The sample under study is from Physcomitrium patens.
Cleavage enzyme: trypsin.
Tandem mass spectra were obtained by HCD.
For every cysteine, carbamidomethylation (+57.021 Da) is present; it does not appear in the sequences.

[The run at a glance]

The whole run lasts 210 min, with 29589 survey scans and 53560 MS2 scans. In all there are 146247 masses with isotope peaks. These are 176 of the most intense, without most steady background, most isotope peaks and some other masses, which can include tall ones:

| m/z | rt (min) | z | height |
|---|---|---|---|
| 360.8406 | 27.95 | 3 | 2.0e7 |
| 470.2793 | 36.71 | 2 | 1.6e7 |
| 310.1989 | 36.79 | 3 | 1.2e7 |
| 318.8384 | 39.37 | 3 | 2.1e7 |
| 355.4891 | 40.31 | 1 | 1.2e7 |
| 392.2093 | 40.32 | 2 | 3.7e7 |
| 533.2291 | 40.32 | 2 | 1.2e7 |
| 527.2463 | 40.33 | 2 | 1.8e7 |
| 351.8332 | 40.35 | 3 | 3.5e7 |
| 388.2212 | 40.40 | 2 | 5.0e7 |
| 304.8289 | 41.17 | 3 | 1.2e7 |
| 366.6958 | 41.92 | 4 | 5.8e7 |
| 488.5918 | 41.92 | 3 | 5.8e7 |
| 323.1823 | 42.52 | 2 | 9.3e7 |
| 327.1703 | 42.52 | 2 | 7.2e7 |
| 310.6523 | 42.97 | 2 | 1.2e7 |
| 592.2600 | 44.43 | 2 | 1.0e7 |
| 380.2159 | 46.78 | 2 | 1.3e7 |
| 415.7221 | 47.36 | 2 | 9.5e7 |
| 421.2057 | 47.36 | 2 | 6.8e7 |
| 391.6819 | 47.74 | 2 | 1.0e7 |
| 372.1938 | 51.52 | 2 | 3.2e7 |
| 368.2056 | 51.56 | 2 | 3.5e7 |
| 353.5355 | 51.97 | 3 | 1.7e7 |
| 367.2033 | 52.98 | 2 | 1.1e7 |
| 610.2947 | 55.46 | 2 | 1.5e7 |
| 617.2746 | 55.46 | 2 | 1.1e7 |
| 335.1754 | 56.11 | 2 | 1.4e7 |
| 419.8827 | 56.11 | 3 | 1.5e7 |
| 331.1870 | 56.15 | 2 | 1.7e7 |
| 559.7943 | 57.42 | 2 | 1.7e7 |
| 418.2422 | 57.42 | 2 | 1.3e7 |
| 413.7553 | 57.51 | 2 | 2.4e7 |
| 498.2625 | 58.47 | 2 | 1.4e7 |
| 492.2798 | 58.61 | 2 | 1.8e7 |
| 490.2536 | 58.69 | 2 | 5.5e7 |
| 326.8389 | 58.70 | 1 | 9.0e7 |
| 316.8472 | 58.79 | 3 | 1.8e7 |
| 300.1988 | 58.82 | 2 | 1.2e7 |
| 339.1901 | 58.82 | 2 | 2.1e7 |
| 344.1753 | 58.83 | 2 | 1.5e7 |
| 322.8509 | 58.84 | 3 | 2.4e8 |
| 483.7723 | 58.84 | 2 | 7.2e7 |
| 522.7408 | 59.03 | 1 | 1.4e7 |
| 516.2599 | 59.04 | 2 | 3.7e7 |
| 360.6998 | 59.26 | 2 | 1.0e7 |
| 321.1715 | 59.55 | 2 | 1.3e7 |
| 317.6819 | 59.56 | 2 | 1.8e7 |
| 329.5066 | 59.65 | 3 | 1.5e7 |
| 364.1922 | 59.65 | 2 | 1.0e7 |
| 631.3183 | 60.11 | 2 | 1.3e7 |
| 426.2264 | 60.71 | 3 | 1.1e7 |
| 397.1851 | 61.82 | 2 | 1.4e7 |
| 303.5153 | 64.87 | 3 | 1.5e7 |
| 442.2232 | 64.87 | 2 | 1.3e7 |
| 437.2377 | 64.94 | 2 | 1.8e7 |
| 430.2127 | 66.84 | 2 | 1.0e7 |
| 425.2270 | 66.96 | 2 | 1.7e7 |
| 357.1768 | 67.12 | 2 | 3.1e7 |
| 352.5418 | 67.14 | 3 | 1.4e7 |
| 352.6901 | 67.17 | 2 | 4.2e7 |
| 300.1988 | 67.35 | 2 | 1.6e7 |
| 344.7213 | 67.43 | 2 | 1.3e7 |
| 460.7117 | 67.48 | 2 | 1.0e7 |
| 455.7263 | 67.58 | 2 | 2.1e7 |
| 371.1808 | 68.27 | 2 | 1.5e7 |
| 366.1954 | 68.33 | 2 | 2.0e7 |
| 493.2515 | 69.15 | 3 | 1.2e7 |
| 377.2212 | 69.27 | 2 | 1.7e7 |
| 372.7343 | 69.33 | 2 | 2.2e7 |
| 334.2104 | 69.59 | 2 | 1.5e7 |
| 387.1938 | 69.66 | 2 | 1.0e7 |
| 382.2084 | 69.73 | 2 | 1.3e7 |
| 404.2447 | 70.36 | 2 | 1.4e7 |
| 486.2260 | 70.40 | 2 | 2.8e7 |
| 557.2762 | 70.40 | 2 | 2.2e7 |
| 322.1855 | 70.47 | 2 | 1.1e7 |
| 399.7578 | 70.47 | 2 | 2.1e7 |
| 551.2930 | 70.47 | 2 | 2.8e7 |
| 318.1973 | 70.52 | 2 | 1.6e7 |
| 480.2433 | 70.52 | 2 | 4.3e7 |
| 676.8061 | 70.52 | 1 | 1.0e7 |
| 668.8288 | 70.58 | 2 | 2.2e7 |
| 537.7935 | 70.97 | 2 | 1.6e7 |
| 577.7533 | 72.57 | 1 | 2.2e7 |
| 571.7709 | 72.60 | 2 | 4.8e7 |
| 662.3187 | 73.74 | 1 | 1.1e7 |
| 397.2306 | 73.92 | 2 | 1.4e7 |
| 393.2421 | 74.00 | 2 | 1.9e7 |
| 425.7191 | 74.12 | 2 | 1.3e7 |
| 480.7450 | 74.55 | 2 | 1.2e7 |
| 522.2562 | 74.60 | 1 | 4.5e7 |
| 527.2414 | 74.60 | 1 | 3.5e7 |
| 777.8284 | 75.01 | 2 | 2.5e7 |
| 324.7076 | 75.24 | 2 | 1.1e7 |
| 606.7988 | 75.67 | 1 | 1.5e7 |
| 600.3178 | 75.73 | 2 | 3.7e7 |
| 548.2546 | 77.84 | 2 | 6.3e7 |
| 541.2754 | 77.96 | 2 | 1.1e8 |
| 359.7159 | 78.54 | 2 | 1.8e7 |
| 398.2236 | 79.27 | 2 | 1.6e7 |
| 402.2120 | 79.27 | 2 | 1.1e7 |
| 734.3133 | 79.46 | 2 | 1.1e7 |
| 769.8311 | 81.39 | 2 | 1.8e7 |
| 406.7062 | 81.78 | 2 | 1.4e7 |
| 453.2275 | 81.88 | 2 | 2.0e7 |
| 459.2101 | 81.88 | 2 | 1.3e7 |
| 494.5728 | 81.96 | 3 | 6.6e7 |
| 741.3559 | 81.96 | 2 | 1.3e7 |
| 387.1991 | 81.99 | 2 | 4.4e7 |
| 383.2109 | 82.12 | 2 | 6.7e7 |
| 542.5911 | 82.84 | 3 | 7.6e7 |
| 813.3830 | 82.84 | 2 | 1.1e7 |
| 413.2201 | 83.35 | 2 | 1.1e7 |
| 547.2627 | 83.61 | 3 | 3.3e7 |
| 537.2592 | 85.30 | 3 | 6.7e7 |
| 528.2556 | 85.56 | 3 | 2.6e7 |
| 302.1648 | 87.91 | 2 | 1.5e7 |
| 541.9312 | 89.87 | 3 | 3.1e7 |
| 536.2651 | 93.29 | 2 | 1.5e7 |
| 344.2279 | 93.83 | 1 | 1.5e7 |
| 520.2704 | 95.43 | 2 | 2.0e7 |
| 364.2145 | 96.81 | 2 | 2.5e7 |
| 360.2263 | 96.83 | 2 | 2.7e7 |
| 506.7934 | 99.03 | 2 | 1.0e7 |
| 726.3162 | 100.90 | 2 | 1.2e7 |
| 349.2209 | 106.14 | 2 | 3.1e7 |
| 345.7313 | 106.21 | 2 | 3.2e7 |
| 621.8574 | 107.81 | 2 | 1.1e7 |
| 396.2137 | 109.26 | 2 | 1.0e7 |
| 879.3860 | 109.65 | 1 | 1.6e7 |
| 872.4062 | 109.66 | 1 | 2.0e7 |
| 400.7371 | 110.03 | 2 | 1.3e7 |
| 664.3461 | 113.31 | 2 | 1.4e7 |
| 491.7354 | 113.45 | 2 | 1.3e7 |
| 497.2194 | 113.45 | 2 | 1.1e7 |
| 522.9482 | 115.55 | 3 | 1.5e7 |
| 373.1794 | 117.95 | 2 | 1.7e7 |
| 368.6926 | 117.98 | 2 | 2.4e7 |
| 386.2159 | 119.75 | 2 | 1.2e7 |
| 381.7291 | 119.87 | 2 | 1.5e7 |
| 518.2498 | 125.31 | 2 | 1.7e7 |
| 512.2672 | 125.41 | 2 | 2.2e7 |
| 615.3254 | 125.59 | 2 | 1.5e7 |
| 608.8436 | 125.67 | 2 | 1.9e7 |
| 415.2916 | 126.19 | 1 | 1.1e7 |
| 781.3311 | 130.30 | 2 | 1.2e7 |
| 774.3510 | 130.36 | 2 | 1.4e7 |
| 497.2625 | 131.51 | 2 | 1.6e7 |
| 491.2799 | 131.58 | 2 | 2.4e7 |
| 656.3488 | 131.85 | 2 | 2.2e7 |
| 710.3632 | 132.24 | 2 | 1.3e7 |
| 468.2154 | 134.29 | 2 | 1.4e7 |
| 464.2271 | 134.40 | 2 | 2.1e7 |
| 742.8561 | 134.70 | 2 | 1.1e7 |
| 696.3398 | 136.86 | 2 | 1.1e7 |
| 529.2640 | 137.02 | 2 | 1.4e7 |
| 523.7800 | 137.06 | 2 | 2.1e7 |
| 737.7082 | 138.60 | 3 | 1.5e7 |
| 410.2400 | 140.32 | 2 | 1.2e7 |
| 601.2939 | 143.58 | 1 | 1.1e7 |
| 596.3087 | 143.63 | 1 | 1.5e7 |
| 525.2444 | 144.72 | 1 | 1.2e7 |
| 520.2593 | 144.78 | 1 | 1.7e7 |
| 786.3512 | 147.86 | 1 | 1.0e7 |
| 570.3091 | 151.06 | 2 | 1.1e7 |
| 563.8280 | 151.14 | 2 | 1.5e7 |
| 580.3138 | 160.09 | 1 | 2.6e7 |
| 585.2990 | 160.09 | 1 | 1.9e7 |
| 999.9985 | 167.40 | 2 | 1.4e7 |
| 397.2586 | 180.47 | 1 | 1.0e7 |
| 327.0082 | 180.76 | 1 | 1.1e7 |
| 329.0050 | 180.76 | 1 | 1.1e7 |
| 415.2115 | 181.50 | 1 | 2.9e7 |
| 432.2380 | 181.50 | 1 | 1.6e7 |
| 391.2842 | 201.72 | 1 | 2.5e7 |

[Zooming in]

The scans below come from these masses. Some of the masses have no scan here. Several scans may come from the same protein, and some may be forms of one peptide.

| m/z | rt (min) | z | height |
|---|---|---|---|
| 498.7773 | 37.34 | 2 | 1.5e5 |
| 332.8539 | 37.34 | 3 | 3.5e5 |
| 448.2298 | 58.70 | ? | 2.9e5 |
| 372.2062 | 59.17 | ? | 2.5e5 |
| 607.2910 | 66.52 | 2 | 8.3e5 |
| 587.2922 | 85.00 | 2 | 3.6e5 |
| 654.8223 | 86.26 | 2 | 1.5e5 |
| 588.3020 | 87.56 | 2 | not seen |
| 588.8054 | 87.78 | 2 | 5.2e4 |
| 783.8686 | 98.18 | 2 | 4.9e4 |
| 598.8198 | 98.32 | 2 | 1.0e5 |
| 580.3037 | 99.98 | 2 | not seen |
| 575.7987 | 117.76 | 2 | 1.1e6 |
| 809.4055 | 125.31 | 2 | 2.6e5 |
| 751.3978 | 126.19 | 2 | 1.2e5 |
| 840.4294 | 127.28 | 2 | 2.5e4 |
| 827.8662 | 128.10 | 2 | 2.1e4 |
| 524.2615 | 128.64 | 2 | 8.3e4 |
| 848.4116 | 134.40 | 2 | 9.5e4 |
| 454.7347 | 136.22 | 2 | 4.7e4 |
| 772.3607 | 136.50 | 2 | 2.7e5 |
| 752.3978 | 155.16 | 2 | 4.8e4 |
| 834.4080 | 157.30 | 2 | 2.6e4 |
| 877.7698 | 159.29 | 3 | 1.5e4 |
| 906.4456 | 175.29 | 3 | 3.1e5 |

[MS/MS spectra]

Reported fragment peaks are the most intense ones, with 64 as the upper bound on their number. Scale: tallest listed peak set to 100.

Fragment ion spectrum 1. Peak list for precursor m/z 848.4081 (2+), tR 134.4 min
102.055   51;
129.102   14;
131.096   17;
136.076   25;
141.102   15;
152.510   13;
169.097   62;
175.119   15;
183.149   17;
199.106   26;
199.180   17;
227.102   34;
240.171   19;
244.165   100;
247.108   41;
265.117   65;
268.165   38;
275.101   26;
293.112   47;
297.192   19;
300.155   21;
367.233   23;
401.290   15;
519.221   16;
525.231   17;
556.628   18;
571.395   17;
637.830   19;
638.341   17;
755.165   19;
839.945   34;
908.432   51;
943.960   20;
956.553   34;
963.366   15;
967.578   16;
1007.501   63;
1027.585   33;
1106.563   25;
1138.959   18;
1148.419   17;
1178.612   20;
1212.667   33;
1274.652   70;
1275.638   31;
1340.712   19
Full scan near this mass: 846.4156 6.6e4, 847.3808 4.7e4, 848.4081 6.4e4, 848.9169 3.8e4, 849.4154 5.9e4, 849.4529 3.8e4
Assignments: 244.165 -> y2 +PK, 908.432 -> y8, 1007.501 -> y9 +V, 1106.563 -> y10 +V, 1274.652 -> y12 +PA, 637.830 -> y12^2, 293.112 -> b2 +EY, 129.102 -> y1-18, 275.101 -> b2-18, 102.055 -> a1, 265.117 -> a2, 141.102 -> int(PA-28), 169.097 -> int(PA), 199.106 -> int(EP-28), 227.102 -> int(EP), 268.165 -> int(PAV), 300.155 -> int(VAE), 367.233 -> int(PAVV), 136.076 -> immonium Y
ID: EYEPAVVAEVSYDPK [fairly confident, 90%]
Source protein: SOUL heme-binding protein (LOC112277005, A9RNA0)

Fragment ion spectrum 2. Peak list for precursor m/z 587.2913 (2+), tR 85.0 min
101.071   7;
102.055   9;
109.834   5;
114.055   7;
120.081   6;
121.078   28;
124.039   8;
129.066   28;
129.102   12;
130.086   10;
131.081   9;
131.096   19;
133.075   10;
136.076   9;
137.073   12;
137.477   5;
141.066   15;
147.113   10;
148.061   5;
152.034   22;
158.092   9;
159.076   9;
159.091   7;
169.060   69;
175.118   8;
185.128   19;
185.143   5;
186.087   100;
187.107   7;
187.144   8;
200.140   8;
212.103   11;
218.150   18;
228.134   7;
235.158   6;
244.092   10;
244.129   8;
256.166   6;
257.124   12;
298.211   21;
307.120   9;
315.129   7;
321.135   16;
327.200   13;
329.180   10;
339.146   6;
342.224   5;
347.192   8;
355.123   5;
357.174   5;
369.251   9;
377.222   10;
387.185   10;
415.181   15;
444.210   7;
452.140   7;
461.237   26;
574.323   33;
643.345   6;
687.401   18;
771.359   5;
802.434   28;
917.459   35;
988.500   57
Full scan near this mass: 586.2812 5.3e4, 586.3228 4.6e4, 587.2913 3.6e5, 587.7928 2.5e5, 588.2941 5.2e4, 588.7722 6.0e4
Assignments: 147.113 -> y1 +K, 218.150 -> y2 +A, 347.192 -> y3 +E, 461.237 -> y4 +N, 574.323 -> y5 +I, 687.401 -> y6 +I, 802.434 -> y7 +D, 917.459 -> y8 +D, 988.500 -> y9 +A, 186.087 -> b2 +GQ, 257.124 -> b3 +A, 129.102 -> y1-18, 130.086 -> y1-17, 200.140 -> y2-18, 329.180 -> y3-18, 444.210 -> y4-17, 169.060 -> b2-17, 355.123 -> b4-17, 158.092 -> a2, 228.134 -> int(IN), 244.092 -> int(NE), 315.129 -> int(QAD), 357.174 -> int(INE), 415.181 -> int(ADDI), 101.071 -> immonium Q, 102.055 -> immonium E
ID: GQADDIINEAK [confident, 99%]
Source protein: ATP-dependent Clp protease proteolytic subunit (LOC112289271, A0A7I4AID8)

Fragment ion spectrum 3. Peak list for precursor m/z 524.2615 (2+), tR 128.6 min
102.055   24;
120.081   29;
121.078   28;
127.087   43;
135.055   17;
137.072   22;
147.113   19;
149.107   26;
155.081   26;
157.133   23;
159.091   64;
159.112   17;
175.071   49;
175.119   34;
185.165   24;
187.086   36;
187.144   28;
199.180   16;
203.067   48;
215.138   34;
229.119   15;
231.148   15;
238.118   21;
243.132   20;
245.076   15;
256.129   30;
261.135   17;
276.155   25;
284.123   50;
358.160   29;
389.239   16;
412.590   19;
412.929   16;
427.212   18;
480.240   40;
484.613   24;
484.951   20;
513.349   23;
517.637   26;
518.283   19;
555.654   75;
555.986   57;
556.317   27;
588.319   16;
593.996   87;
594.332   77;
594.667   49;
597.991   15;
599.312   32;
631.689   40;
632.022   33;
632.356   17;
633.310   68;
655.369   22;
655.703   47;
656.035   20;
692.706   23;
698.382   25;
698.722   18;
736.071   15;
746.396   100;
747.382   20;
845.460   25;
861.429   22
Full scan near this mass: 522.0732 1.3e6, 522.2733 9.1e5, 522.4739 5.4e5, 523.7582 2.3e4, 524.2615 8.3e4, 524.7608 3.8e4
Assignments: 147.113 -> y1 +K, 276.155 -> y2 +E, 389.239 -> y3 +L, 518.283 -> y4 +E, 633.310 -> y5 +D, 746.396 -> y6 +I, 845.460 -> y7 +V, 203.067 -> b2 +DS, 284.123 -> b3-18, 175.071 -> a2, 358.160 -> int(IDE), 102.055 -> immonium E
ID: DSVIDELEK [confident, 99%]
Source protein: Uncharacterized protein (LOC112277644, A0A7I4CT72)

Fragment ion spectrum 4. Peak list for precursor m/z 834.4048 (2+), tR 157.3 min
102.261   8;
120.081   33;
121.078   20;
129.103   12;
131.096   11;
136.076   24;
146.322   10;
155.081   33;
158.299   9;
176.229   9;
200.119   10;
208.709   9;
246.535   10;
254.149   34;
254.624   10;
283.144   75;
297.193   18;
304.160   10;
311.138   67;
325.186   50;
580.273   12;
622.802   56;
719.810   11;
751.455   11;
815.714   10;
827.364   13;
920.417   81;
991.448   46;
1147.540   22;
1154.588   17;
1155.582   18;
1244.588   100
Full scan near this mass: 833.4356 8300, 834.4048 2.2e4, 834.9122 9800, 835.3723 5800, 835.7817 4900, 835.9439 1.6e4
Assignments: 304.160 -> y2 +ER, 580.273 -> y4 +FE, 920.417 -> y7 +PQD, 991.448 -> y8 +A, 1147.540 -> y10 +GV, 1244.588 -> y11 +P, 622.802 -> y11^2, 311.138 -> b2 +FY, 283.144 -> a2, 155.081 -> int(PG), 254.149 -> int(PGV), 325.186 -> int(PGVA), 120.081 -> immonium F, 136.076 -> immonium Y
ID: FYLPGVAPQDFEER [confident, 99%]
Source protein: Transmembrane 9 superfamily member (LOC112276648, A0A2K1IFX9)

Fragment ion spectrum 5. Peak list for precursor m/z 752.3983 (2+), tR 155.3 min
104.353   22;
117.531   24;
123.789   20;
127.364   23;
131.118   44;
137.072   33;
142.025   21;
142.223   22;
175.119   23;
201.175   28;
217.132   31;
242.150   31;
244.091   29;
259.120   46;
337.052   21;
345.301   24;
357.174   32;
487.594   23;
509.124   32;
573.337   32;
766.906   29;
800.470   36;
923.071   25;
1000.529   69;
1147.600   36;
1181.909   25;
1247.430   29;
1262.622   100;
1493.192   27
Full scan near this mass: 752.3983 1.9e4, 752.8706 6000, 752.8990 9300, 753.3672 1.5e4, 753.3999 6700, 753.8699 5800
Assignments: 175.119 -> y1 +R, 573.337 -> y5, 800.470 -> y7 +NL, 1000.529 -> y9 +AE, 1147.600 -> y10 +F, 1262.622 -> y11 +D, 242.150 -> b2 +IQ, 357.174 -> b3 +D
ID: IQDFAENLGEVLR [confident, 99%]
Source protein: Transmembrane 9 superfamily member (LOC112276648, A0A2K1IFX9)

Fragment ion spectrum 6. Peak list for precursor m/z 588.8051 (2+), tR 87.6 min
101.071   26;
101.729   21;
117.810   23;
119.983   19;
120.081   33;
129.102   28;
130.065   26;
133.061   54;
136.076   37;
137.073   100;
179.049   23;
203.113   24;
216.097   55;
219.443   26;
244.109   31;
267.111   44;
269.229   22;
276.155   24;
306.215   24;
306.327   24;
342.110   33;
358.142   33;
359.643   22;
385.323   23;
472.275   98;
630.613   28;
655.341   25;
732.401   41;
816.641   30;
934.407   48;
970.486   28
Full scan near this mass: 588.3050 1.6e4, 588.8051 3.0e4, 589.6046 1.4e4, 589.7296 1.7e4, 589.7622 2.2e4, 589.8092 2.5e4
Assignments: 276.155 -> y2 +EK, 472.275 -> y4 +PV, 732.401 -> y6 +M(+15.99)I, 216.097 -> b2 +TN, 129.102 -> y1-18
ID: TNEVM(+15.99)IPVEK isolated at M+1 [leaning, 75%] or none of these [doubtful, 25%]
Source protein: SOUL heme-binding protein (LOC112277005, A9RNA0), if the peptide is right

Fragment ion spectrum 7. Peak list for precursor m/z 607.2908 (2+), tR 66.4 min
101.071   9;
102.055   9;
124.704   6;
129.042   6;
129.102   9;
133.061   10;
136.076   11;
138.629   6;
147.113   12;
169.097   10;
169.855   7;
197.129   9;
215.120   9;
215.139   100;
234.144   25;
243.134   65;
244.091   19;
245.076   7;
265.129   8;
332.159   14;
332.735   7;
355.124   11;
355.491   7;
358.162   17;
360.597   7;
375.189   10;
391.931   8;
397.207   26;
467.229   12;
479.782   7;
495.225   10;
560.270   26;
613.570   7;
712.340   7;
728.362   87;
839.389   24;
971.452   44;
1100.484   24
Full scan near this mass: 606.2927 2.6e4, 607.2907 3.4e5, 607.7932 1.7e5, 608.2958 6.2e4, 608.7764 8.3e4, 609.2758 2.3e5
Assignments: 147.113 -> y1 +K, 234.144 -> y2 +S, 397.207 -> y3 +Y, 560.270 -> y4 +Y, 728.362 -> y6 +PA, 971.452 -> y8 +DQ, 1100.484 -> y9 +E, 243.134 -> b2 +IE, 358.162 -> b3 +D, 129.102 -> y1-18, 839.389 -> y7-17, 215.139 -> a2, 169.097 -> int(PA), 244.091 -> int(DQ), 245.076 -> int(ED), 332.159 -> int(PAY), 495.225 -> int(PAYY), 101.071 -> immonium Q, 102.055 -> immonium E, 136.076 -> immonium Y
ID: IEDQPAYYSK [confident, 99%]
Source protein: Uncharacterized protein (LOC112277644, A0A7I4CT72)

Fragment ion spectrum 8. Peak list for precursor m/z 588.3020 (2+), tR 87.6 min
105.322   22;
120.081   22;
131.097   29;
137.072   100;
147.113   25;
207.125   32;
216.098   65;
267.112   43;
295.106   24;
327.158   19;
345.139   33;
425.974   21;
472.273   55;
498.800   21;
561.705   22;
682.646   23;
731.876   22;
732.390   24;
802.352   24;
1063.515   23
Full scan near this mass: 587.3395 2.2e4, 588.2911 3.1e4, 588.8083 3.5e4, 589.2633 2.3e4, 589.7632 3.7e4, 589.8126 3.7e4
Assignments: 147.113 -> y1 +K, 472.273 -> y4 +PVE, 732.390 -> y6 +M(+15.99)I, 216.098 -> b2 +TN, 345.139 -> b3 +E
ID: TNEVM(+15.99)IPVEK [confident, 99%]
Source protein: SOUL heme-binding protein (LOC112277005, A9RNA0)

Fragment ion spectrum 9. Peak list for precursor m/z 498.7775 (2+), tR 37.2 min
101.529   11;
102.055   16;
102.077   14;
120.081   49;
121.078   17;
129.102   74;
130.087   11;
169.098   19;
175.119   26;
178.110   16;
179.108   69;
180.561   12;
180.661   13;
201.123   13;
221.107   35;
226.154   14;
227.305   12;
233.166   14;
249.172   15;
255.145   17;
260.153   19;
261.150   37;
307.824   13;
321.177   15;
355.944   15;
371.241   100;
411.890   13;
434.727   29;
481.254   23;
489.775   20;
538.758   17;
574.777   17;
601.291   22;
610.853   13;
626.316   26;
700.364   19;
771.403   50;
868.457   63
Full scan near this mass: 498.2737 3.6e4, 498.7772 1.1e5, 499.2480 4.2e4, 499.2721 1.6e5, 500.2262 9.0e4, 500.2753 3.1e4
Assignments: 175.119 -> y1 +R, 371.241 -> y3 +PV, 601.291 -> y5 +DD, 700.364 -> y6 +V, 771.403 -> y7 +A, 868.457 -> y8 +P, 434.727 -> y8^2, 226.154 -> b2 +KP, 626.316 -> b6, 489.775 -> p-18^2
ID: KPAVDDPVR [confident, 99%]
Source protein: Transmembrane 9 superfamily member (LOC112276648, A0A2K1IFX9)

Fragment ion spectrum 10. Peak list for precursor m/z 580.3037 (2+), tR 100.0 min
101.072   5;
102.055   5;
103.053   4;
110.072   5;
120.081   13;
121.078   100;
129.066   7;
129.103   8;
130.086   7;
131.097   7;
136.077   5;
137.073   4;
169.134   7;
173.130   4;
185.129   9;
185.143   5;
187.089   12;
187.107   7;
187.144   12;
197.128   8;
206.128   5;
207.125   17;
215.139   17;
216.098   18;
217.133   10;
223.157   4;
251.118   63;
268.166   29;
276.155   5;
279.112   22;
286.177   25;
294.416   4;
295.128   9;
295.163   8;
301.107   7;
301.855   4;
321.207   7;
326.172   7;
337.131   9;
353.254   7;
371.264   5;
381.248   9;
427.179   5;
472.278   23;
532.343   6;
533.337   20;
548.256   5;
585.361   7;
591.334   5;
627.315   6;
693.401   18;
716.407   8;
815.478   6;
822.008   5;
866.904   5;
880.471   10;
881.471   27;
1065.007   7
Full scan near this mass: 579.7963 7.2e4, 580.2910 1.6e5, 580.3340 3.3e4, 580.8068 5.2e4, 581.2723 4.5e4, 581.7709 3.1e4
Against scan 8, this peptide measures about 16.00 Da lighter. Recurring here: scan 8's b2 and y4. Shifted by that mass: scan 8's y6 to 716.407.
Assignments: 276.155 -> y2 +EK, 472.278 -> y4 +PV, 585.361 -> y5 +I, 716.407 -> y6 +M, 815.478 -> y7 +V, 216.098 -> b2 +TN, 129.103 -> y1-18, 130.086 -> y1-17, 427.179 -> b4-17, 102.055 -> immonium E
ID: TNEVMIPVEK [fairly confident, 90%]
Source protein: SOUL heme-binding protein (LOC112277005, A9RNA0)

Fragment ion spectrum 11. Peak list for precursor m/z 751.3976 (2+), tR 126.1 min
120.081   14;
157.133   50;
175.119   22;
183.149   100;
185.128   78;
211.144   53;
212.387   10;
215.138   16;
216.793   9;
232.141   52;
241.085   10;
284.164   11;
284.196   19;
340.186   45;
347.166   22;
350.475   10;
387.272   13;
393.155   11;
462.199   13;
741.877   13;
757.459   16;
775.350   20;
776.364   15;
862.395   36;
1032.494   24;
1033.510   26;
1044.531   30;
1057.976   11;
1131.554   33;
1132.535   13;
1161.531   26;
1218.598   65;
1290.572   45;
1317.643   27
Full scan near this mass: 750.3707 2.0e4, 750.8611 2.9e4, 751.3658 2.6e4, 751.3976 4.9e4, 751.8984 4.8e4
Assignments: 175.119 -> y1 +R, 387.272 -> y3 +IV, 757.459 -> y6 +QLE, 1044.531 -> y9 +GDD, 1131.554 -> y10 +S, 1218.598 -> y11 +S, 1317.643 -> y12 +V, 185.128 -> b2 +AI, 284.196 -> b3 +V, 157.133 -> a2
ID: AIVSSGDDQLEIVR [confident, 99%]
Source protein: NADP-dependent oxidoreductase domain-containing protein (LOC112285841, A0A2K1K6P6)

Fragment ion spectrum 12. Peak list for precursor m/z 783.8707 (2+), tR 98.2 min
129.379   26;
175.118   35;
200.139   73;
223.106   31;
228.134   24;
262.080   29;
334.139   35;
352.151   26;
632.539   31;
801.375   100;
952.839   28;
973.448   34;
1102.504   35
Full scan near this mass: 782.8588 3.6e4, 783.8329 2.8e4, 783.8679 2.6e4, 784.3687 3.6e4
Assignments: 175.118 -> y1 +R, 801.375 -> y7, 1102.504 -> y10 +ETA, 352.151 -> b3 +SYT, 334.139 -> b3-18, 223.106 -> a2
ID: SYTLETAPTPTDDR [fairly confident, 90%]
Source protein: SOUL heme-binding protein (LOC112277005, A9RNA0)

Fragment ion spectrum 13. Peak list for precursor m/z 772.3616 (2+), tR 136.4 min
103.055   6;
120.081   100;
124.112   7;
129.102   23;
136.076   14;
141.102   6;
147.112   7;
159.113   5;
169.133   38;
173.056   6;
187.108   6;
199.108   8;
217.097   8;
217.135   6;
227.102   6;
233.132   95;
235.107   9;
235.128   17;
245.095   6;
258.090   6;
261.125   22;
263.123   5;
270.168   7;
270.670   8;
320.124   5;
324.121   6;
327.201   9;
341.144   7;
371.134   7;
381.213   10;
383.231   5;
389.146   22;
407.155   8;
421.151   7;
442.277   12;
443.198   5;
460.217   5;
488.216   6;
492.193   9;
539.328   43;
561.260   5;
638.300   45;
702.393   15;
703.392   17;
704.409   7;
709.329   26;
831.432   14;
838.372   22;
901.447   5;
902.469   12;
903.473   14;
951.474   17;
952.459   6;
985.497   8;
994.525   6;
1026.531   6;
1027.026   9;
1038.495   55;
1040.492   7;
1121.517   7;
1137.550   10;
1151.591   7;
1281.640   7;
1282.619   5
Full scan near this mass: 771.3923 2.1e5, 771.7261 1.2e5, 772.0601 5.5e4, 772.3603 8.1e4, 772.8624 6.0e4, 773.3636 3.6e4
Assignments: 147.112 -> y1 +K, 381.213 -> y3 +YA, 638.300 -> y5 +PC, 709.329 -> y6 +A, 838.372 -> y7 +E, 951.474 -> y8 +L, 1038.495 -> y9 +S, 1137.550 -> y10 +V, 173.056 -> b2 +GD, 320.124 -> b3 +F, 407.155 -> b4 +S, 129.102 -> y1-18, 389.146 -> b4-18, 488.216 -> b5-18, 421.151 -> int(PCY), 492.193 -> int(APCY), 120.081 -> immonium F, 136.076 -> immonium Y
ID: GDFSVSLEAPCYAK [confident, 99%]
Source protein: Uncharacterized protein (LOC112277644, A0A7I4CT72)

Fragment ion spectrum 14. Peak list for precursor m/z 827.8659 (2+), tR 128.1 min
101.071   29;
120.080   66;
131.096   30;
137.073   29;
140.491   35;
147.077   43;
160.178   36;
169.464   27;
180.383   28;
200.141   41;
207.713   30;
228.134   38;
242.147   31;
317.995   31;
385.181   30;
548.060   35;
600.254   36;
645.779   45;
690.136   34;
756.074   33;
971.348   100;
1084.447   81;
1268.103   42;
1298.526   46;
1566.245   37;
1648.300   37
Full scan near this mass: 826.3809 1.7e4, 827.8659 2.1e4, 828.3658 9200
Assignments: 971.348 -> y8, 1084.447 -> y9 +I, 1298.526 -> y11 +DV, 228.134 -> b2 +NL, 200.141 -> a2, 101.071 -> immonium Q
ID: NLQDVIGDCGDEYR isolated at M+1 [fairly confident, 90%]
Source protein: NADP-dependent oxidoreductase domain-containing protein (LOC112285841, A0A2K1K6P6)

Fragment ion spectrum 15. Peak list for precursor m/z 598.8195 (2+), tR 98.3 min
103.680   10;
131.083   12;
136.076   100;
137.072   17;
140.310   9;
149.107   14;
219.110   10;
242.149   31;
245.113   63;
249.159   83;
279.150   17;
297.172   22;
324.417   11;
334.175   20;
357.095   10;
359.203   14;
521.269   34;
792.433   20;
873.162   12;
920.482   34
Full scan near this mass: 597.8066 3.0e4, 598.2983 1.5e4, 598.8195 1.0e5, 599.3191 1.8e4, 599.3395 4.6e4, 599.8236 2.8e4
Assignments: 521.269 -> y4, 792.433 -> y7 +IGT, 920.482 -> y9 +GA, 334.175 -> b3 +YIG, 249.159 -> a2, 242.149 -> int(IGA), 136.076 -> immonium Y
ID: YIGAIGTPYNK [fairly confident, 90%]
Source protein: SOUL heme-binding protein (LOC112277005, A9RNA0)

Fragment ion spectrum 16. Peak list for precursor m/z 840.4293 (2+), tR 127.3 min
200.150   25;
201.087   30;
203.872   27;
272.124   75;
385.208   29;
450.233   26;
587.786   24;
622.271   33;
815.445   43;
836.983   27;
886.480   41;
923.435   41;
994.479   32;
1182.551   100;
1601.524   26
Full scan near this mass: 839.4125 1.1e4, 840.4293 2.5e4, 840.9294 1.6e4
Assignments: 450.233 -> y4, 622.271 -> y6 +GD, 923.435 -> y9 +TSI, 994.479 -> y10 +A, 1182.551 -> y12 +ST, 201.087 -> b2 +AE, 272.124 -> b3 +A, 385.208 -> b4 +L
ID: AEALLSTATSIGDSSTR [confident, 99%]
Source protein: Probable alanine--tRNA ligase, chloroplastic (LOC112275900, A0A2K1L053)

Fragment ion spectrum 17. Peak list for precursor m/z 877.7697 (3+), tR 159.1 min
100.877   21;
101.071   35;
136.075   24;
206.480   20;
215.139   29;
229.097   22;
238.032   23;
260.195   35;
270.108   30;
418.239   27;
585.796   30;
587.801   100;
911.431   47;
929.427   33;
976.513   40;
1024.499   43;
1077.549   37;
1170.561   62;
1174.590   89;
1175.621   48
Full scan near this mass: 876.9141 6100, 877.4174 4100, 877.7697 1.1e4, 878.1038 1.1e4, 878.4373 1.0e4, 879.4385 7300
Assignments: 260.195 -> y2 +IK, 976.513 -> y8, 1077.549 -> y9 +T, 1174.590 -> y10 +P, 587.801 -> y10^2, 929.427 -> b8, 1170.561 -> b10 +LQ, 585.796 -> b10^2, 911.431 -> b8-18, 1024.499 -> b9-18, 215.139 -> a2, 101.071 -> immonium Q, 136.075 -> immonium Y
ID: ELSGIHYELQATDPTEMDLEVIK [fairly confident, 90%]
Source protein: ADF-H domain-containing protein (LOC112278178, A9TF31)

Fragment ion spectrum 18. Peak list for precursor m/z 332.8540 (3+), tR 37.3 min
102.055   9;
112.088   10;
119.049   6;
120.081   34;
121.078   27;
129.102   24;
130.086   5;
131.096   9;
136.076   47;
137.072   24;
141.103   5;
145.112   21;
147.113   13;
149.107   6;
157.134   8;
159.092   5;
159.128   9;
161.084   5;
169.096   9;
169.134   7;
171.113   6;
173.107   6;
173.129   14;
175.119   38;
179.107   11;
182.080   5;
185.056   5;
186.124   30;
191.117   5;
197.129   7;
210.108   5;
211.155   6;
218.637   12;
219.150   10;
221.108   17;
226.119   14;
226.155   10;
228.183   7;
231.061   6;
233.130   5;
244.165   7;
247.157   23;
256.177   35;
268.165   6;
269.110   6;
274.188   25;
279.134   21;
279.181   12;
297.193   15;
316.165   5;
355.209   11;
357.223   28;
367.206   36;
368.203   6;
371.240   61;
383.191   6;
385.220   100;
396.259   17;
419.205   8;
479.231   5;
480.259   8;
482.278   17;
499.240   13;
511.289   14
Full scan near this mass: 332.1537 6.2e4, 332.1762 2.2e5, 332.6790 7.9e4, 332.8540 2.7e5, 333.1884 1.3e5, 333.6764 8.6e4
The same neutral mass as scan 9, in a different charge state and at about the same time. Shared peaks include scan 9's b2, y1 and y3.
Assignments: 175.119 -> y1 +R, 274.188 -> y2 +V, 371.240 -> y3 +P, 186.124 -> y3^2, 226.155 -> b2 +KP, 297.193 -> b3 +A, 396.259 -> b4 +V, 511.289 -> b5 +D, 256.177 -> y2-18, 279.181 -> b3-18, 268.165 -> int(PAV), 383.191 -> int(PAVD), 112.088 -> immonium R-17
ID: KPAVDDPVR [confident, 99%]
Source protein: Transmembrane 9 superfamily member (LOC112276648, A0A2K1IFX9)

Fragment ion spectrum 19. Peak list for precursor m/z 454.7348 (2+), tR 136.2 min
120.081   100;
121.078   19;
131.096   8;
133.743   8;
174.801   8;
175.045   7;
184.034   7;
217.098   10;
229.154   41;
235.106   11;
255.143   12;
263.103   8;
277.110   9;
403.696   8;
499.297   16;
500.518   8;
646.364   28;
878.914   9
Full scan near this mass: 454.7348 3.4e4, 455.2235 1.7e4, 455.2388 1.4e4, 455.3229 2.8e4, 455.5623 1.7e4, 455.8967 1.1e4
Assignments: 499.297 -> y4, 646.364 -> y5 +F, 263.103 -> b2 +FD, 255.143 -> y2-17, 235.106 -> a2, 120.081 -> immonium F
ID: FDFNLPR [tentative, 50%] or none of these [tentative, 50%]
Source protein: Probable alanine--tRNA ligase, chloroplastic (LOC112275900, A0A2K1L053), if the peptide is right

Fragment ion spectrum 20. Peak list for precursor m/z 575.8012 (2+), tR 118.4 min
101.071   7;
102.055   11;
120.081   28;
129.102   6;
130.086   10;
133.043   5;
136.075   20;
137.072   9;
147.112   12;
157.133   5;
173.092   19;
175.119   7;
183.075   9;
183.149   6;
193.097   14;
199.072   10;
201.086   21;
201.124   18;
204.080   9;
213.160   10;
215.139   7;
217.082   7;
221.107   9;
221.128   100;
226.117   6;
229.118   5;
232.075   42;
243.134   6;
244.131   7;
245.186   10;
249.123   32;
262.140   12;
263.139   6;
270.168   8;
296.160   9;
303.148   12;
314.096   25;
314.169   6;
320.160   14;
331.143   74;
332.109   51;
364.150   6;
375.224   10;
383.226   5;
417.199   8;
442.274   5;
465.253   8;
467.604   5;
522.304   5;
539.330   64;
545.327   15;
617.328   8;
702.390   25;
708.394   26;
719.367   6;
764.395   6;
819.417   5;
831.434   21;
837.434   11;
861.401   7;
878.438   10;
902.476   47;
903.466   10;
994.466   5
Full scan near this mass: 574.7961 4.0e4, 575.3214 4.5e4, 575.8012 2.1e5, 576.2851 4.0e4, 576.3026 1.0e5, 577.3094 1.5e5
Assignments: 147.112 -> y1 +K, 262.140 -> y2 +D, 375.224 -> y3 +I, 545.327 -> y5 +GI, 708.394 -> y6 +Y, 837.434 -> y7 +E, 201.086 -> b2 +EA, 314.169 -> b3 +L, 129.102 -> y1-18, 130.086 -> y1-17, 244.131 -> y2-18, 819.417 -> y7-18, 183.075 -> b2-18, 296.160 -> b3-18, 102.055 -> a1, 173.092 -> a2, 136.075 -> immonium Y
ID: EALEYGIIDK [fairly confident, 95%]
Source protein: ATP-dependent Clp protease proteolytic subunit (LOC112289271, A0A7I4AID8)

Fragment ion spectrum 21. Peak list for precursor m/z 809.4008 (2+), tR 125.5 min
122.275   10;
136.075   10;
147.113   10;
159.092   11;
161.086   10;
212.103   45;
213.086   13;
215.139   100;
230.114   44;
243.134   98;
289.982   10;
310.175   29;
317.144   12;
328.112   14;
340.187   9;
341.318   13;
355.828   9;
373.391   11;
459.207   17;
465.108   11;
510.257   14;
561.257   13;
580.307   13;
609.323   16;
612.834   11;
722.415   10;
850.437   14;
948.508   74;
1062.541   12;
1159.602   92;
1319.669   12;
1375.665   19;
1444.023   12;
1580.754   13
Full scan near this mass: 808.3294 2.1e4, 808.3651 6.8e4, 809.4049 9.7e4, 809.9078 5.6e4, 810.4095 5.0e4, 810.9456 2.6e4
Assignments: 147.113 -> y1 +K, 310.175 -> y2 +Y, 510.257 -> y4 +AE, 609.323 -> y5 +V, 722.415 -> y6 +L, 948.508 -> y8 +PE, 1062.541 -> y9 +N, 1159.602 -> y10 +P, 580.307 -> y10^2, 1375.665 -> y12 +TD, 243.134 -> b2 +IE, 459.207 -> b4 +TD, 215.139 -> a2, 212.103 -> int(PN), 213.086 -> int(DP), 340.187 -> int(PEL), 136.075 -> immonium Y
ID: IETDPNPELVAEYK [confident, 99%]
Source protein: Thioredoxin domain-containing protein (LOC112276921, A0A2K1IFK9)

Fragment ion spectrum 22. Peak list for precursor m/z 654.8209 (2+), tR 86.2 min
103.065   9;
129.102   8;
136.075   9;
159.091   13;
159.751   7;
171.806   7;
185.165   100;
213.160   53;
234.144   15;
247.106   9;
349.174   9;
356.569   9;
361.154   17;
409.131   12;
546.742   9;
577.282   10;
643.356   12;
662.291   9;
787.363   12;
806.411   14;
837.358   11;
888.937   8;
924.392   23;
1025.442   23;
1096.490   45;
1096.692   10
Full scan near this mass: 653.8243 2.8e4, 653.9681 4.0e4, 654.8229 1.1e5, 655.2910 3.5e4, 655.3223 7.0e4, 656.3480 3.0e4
Assignments: 234.144 -> y2 +SK, 349.174 -> y3 +D, 577.282 -> y5 +EV, 837.358 -> y7 +ME, 924.392 -> y8 +S, 1025.442 -> y9 +T, 1096.490 -> y10 +A, 213.160 -> b2 +LV, 129.102 -> y1-18, 185.165 -> a2
ID: LVATSMEEVDSK [confident, 99%]
Source protein: Thioredoxin domain-containing protein (LOC112276921, A0A2K1IFK9)

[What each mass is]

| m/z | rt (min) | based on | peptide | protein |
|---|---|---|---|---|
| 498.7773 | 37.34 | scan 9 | KPAVDDPVR | Transmembrane 9 superfamily member (A0A2K1IFX9) |
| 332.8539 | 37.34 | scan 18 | KPAVDDPVR | Transmembrane 9 superfamily member (A0A2K1IFX9) |
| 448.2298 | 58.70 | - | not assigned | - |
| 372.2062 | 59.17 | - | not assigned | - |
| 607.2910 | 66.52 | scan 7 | IEDQPAYYSK | Uncharacterized protein (A0A7I4CT72) |
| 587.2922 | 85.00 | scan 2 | GQADDIINEAK | ATP-dependent Clp protease proteolytic subunit (A0A7I4AID8) |
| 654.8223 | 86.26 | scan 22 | LVATSMEEVDSK | Thioredoxin domain-containing protein (A0A2K1IFK9) |
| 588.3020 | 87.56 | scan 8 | TNEVM(+15.99)IPVEK | SOUL heme-binding protein (A9RNA0) |
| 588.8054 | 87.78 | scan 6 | TNEVM(+15.99)IPVEK isolated at M+1 (uncertain) | SOUL heme-binding protein (A9RNA0), if the peptide is right |
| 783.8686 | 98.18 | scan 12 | SYTLETAPTPTDDR | SOUL heme-binding protein (A9RNA0) |
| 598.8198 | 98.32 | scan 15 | YIGAIGTPYNK | SOUL heme-binding protein (A9RNA0) |
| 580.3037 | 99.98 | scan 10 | TNEVMIPVEK | SOUL heme-binding protein (A9RNA0) |
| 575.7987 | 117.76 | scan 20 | EALEYGIIDK | ATP-dependent Clp protease proteolytic subunit (A0A7I4AID8) |
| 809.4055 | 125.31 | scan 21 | IETDPNPELVAEYK | Thioredoxin domain-containing protein (A0A2K1IFK9) |
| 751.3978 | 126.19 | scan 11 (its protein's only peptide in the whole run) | AIVSSGDDQLEIVR | NADP-dependent oxidoreductase domain-containing protein (A0A2K1K6P6) (rests on one peptide) |
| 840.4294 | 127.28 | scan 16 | AEALLSTATSIGDSSTR | Probable alanine--tRNA ligase, chloroplastic (A0A2K1L053) |
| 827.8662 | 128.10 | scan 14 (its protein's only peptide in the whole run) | NLQDVIGDCGDEYR isolated at M+1 | NADP-dependent oxidoreductase domain-containing protein (A0A2K1K6P6) (rests on one peptide) |
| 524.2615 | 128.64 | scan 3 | DSVIDELEK | Uncharacterized protein (A0A7I4CT72) |
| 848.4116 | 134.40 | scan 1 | EYEPAVVAEVSYDPK | SOUL heme-binding protein (A9RNA0) |
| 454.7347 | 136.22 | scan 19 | FDFNLPR (uncertain) | Probable alanine--tRNA ligase, chloroplastic (A0A2K1L053), if the peptide is right |
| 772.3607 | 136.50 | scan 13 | GDFSVSLEAPCYAK | Uncharacterized protein (A0A7I4CT72) |
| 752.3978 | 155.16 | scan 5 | IQDFAENLGEVLR | Transmembrane 9 superfamily member (A0A2K1IFX9) |
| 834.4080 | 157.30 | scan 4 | FYLPGVAPQDFEER | Transmembrane 9 superfamily member (A0A2K1IFX9) |
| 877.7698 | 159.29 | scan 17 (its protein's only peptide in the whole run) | ELSGIHYELQATDPTEMDLEVIK | ADF-H domain-containing protein (A9TF31) (rests on one peptide) |
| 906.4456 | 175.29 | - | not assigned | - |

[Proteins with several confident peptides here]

- Scans 1, 8, 10, 12 and 15: 4 peptides of SOUL heme-binding protein (LOC112277005, A9RNA0). These scans cover residues 28-42, 58-68, 124-137 and 200-209 of its 211 residues. Scan 6 may belong here too.
- Scans 2 and 20: 2 peptides of ATP-dependent Clp protease proteolytic subunit (LOC112289271, A0A7I4AID8). These scans cover residues 218-228 and 266-275 of its 297 residues.
- Scans 3, 7 and 13: 3 peptides of Uncharacterized protein (LOC112277644, A0A7I4CT72). These scans cover residues 26-34 and 55-78 of its 169 residues.
- Scans 4, 5, 9 and 18: 3 peptides of Transmembrane 9 superfamily member (LOC112276648, A0A2K1IFX9). These scans cover residues 26-39, 71-83 and 466-474 of its 634 residues.
- Scans 11 and 14: 2 peptides of NADP-dependent oxidoreductase domain-containing protein (LOC112285841, A0A2K1K6P6). These scans cover residues 61-74 and 383-396 of its 398 residues.
- Scans 21 and 22: 2 peptides of Thioredoxin domain-containing protein (LOC112276921, A0A2K1IFK9). These scans cover residues 112-123 and 133-146 of its 190 residues.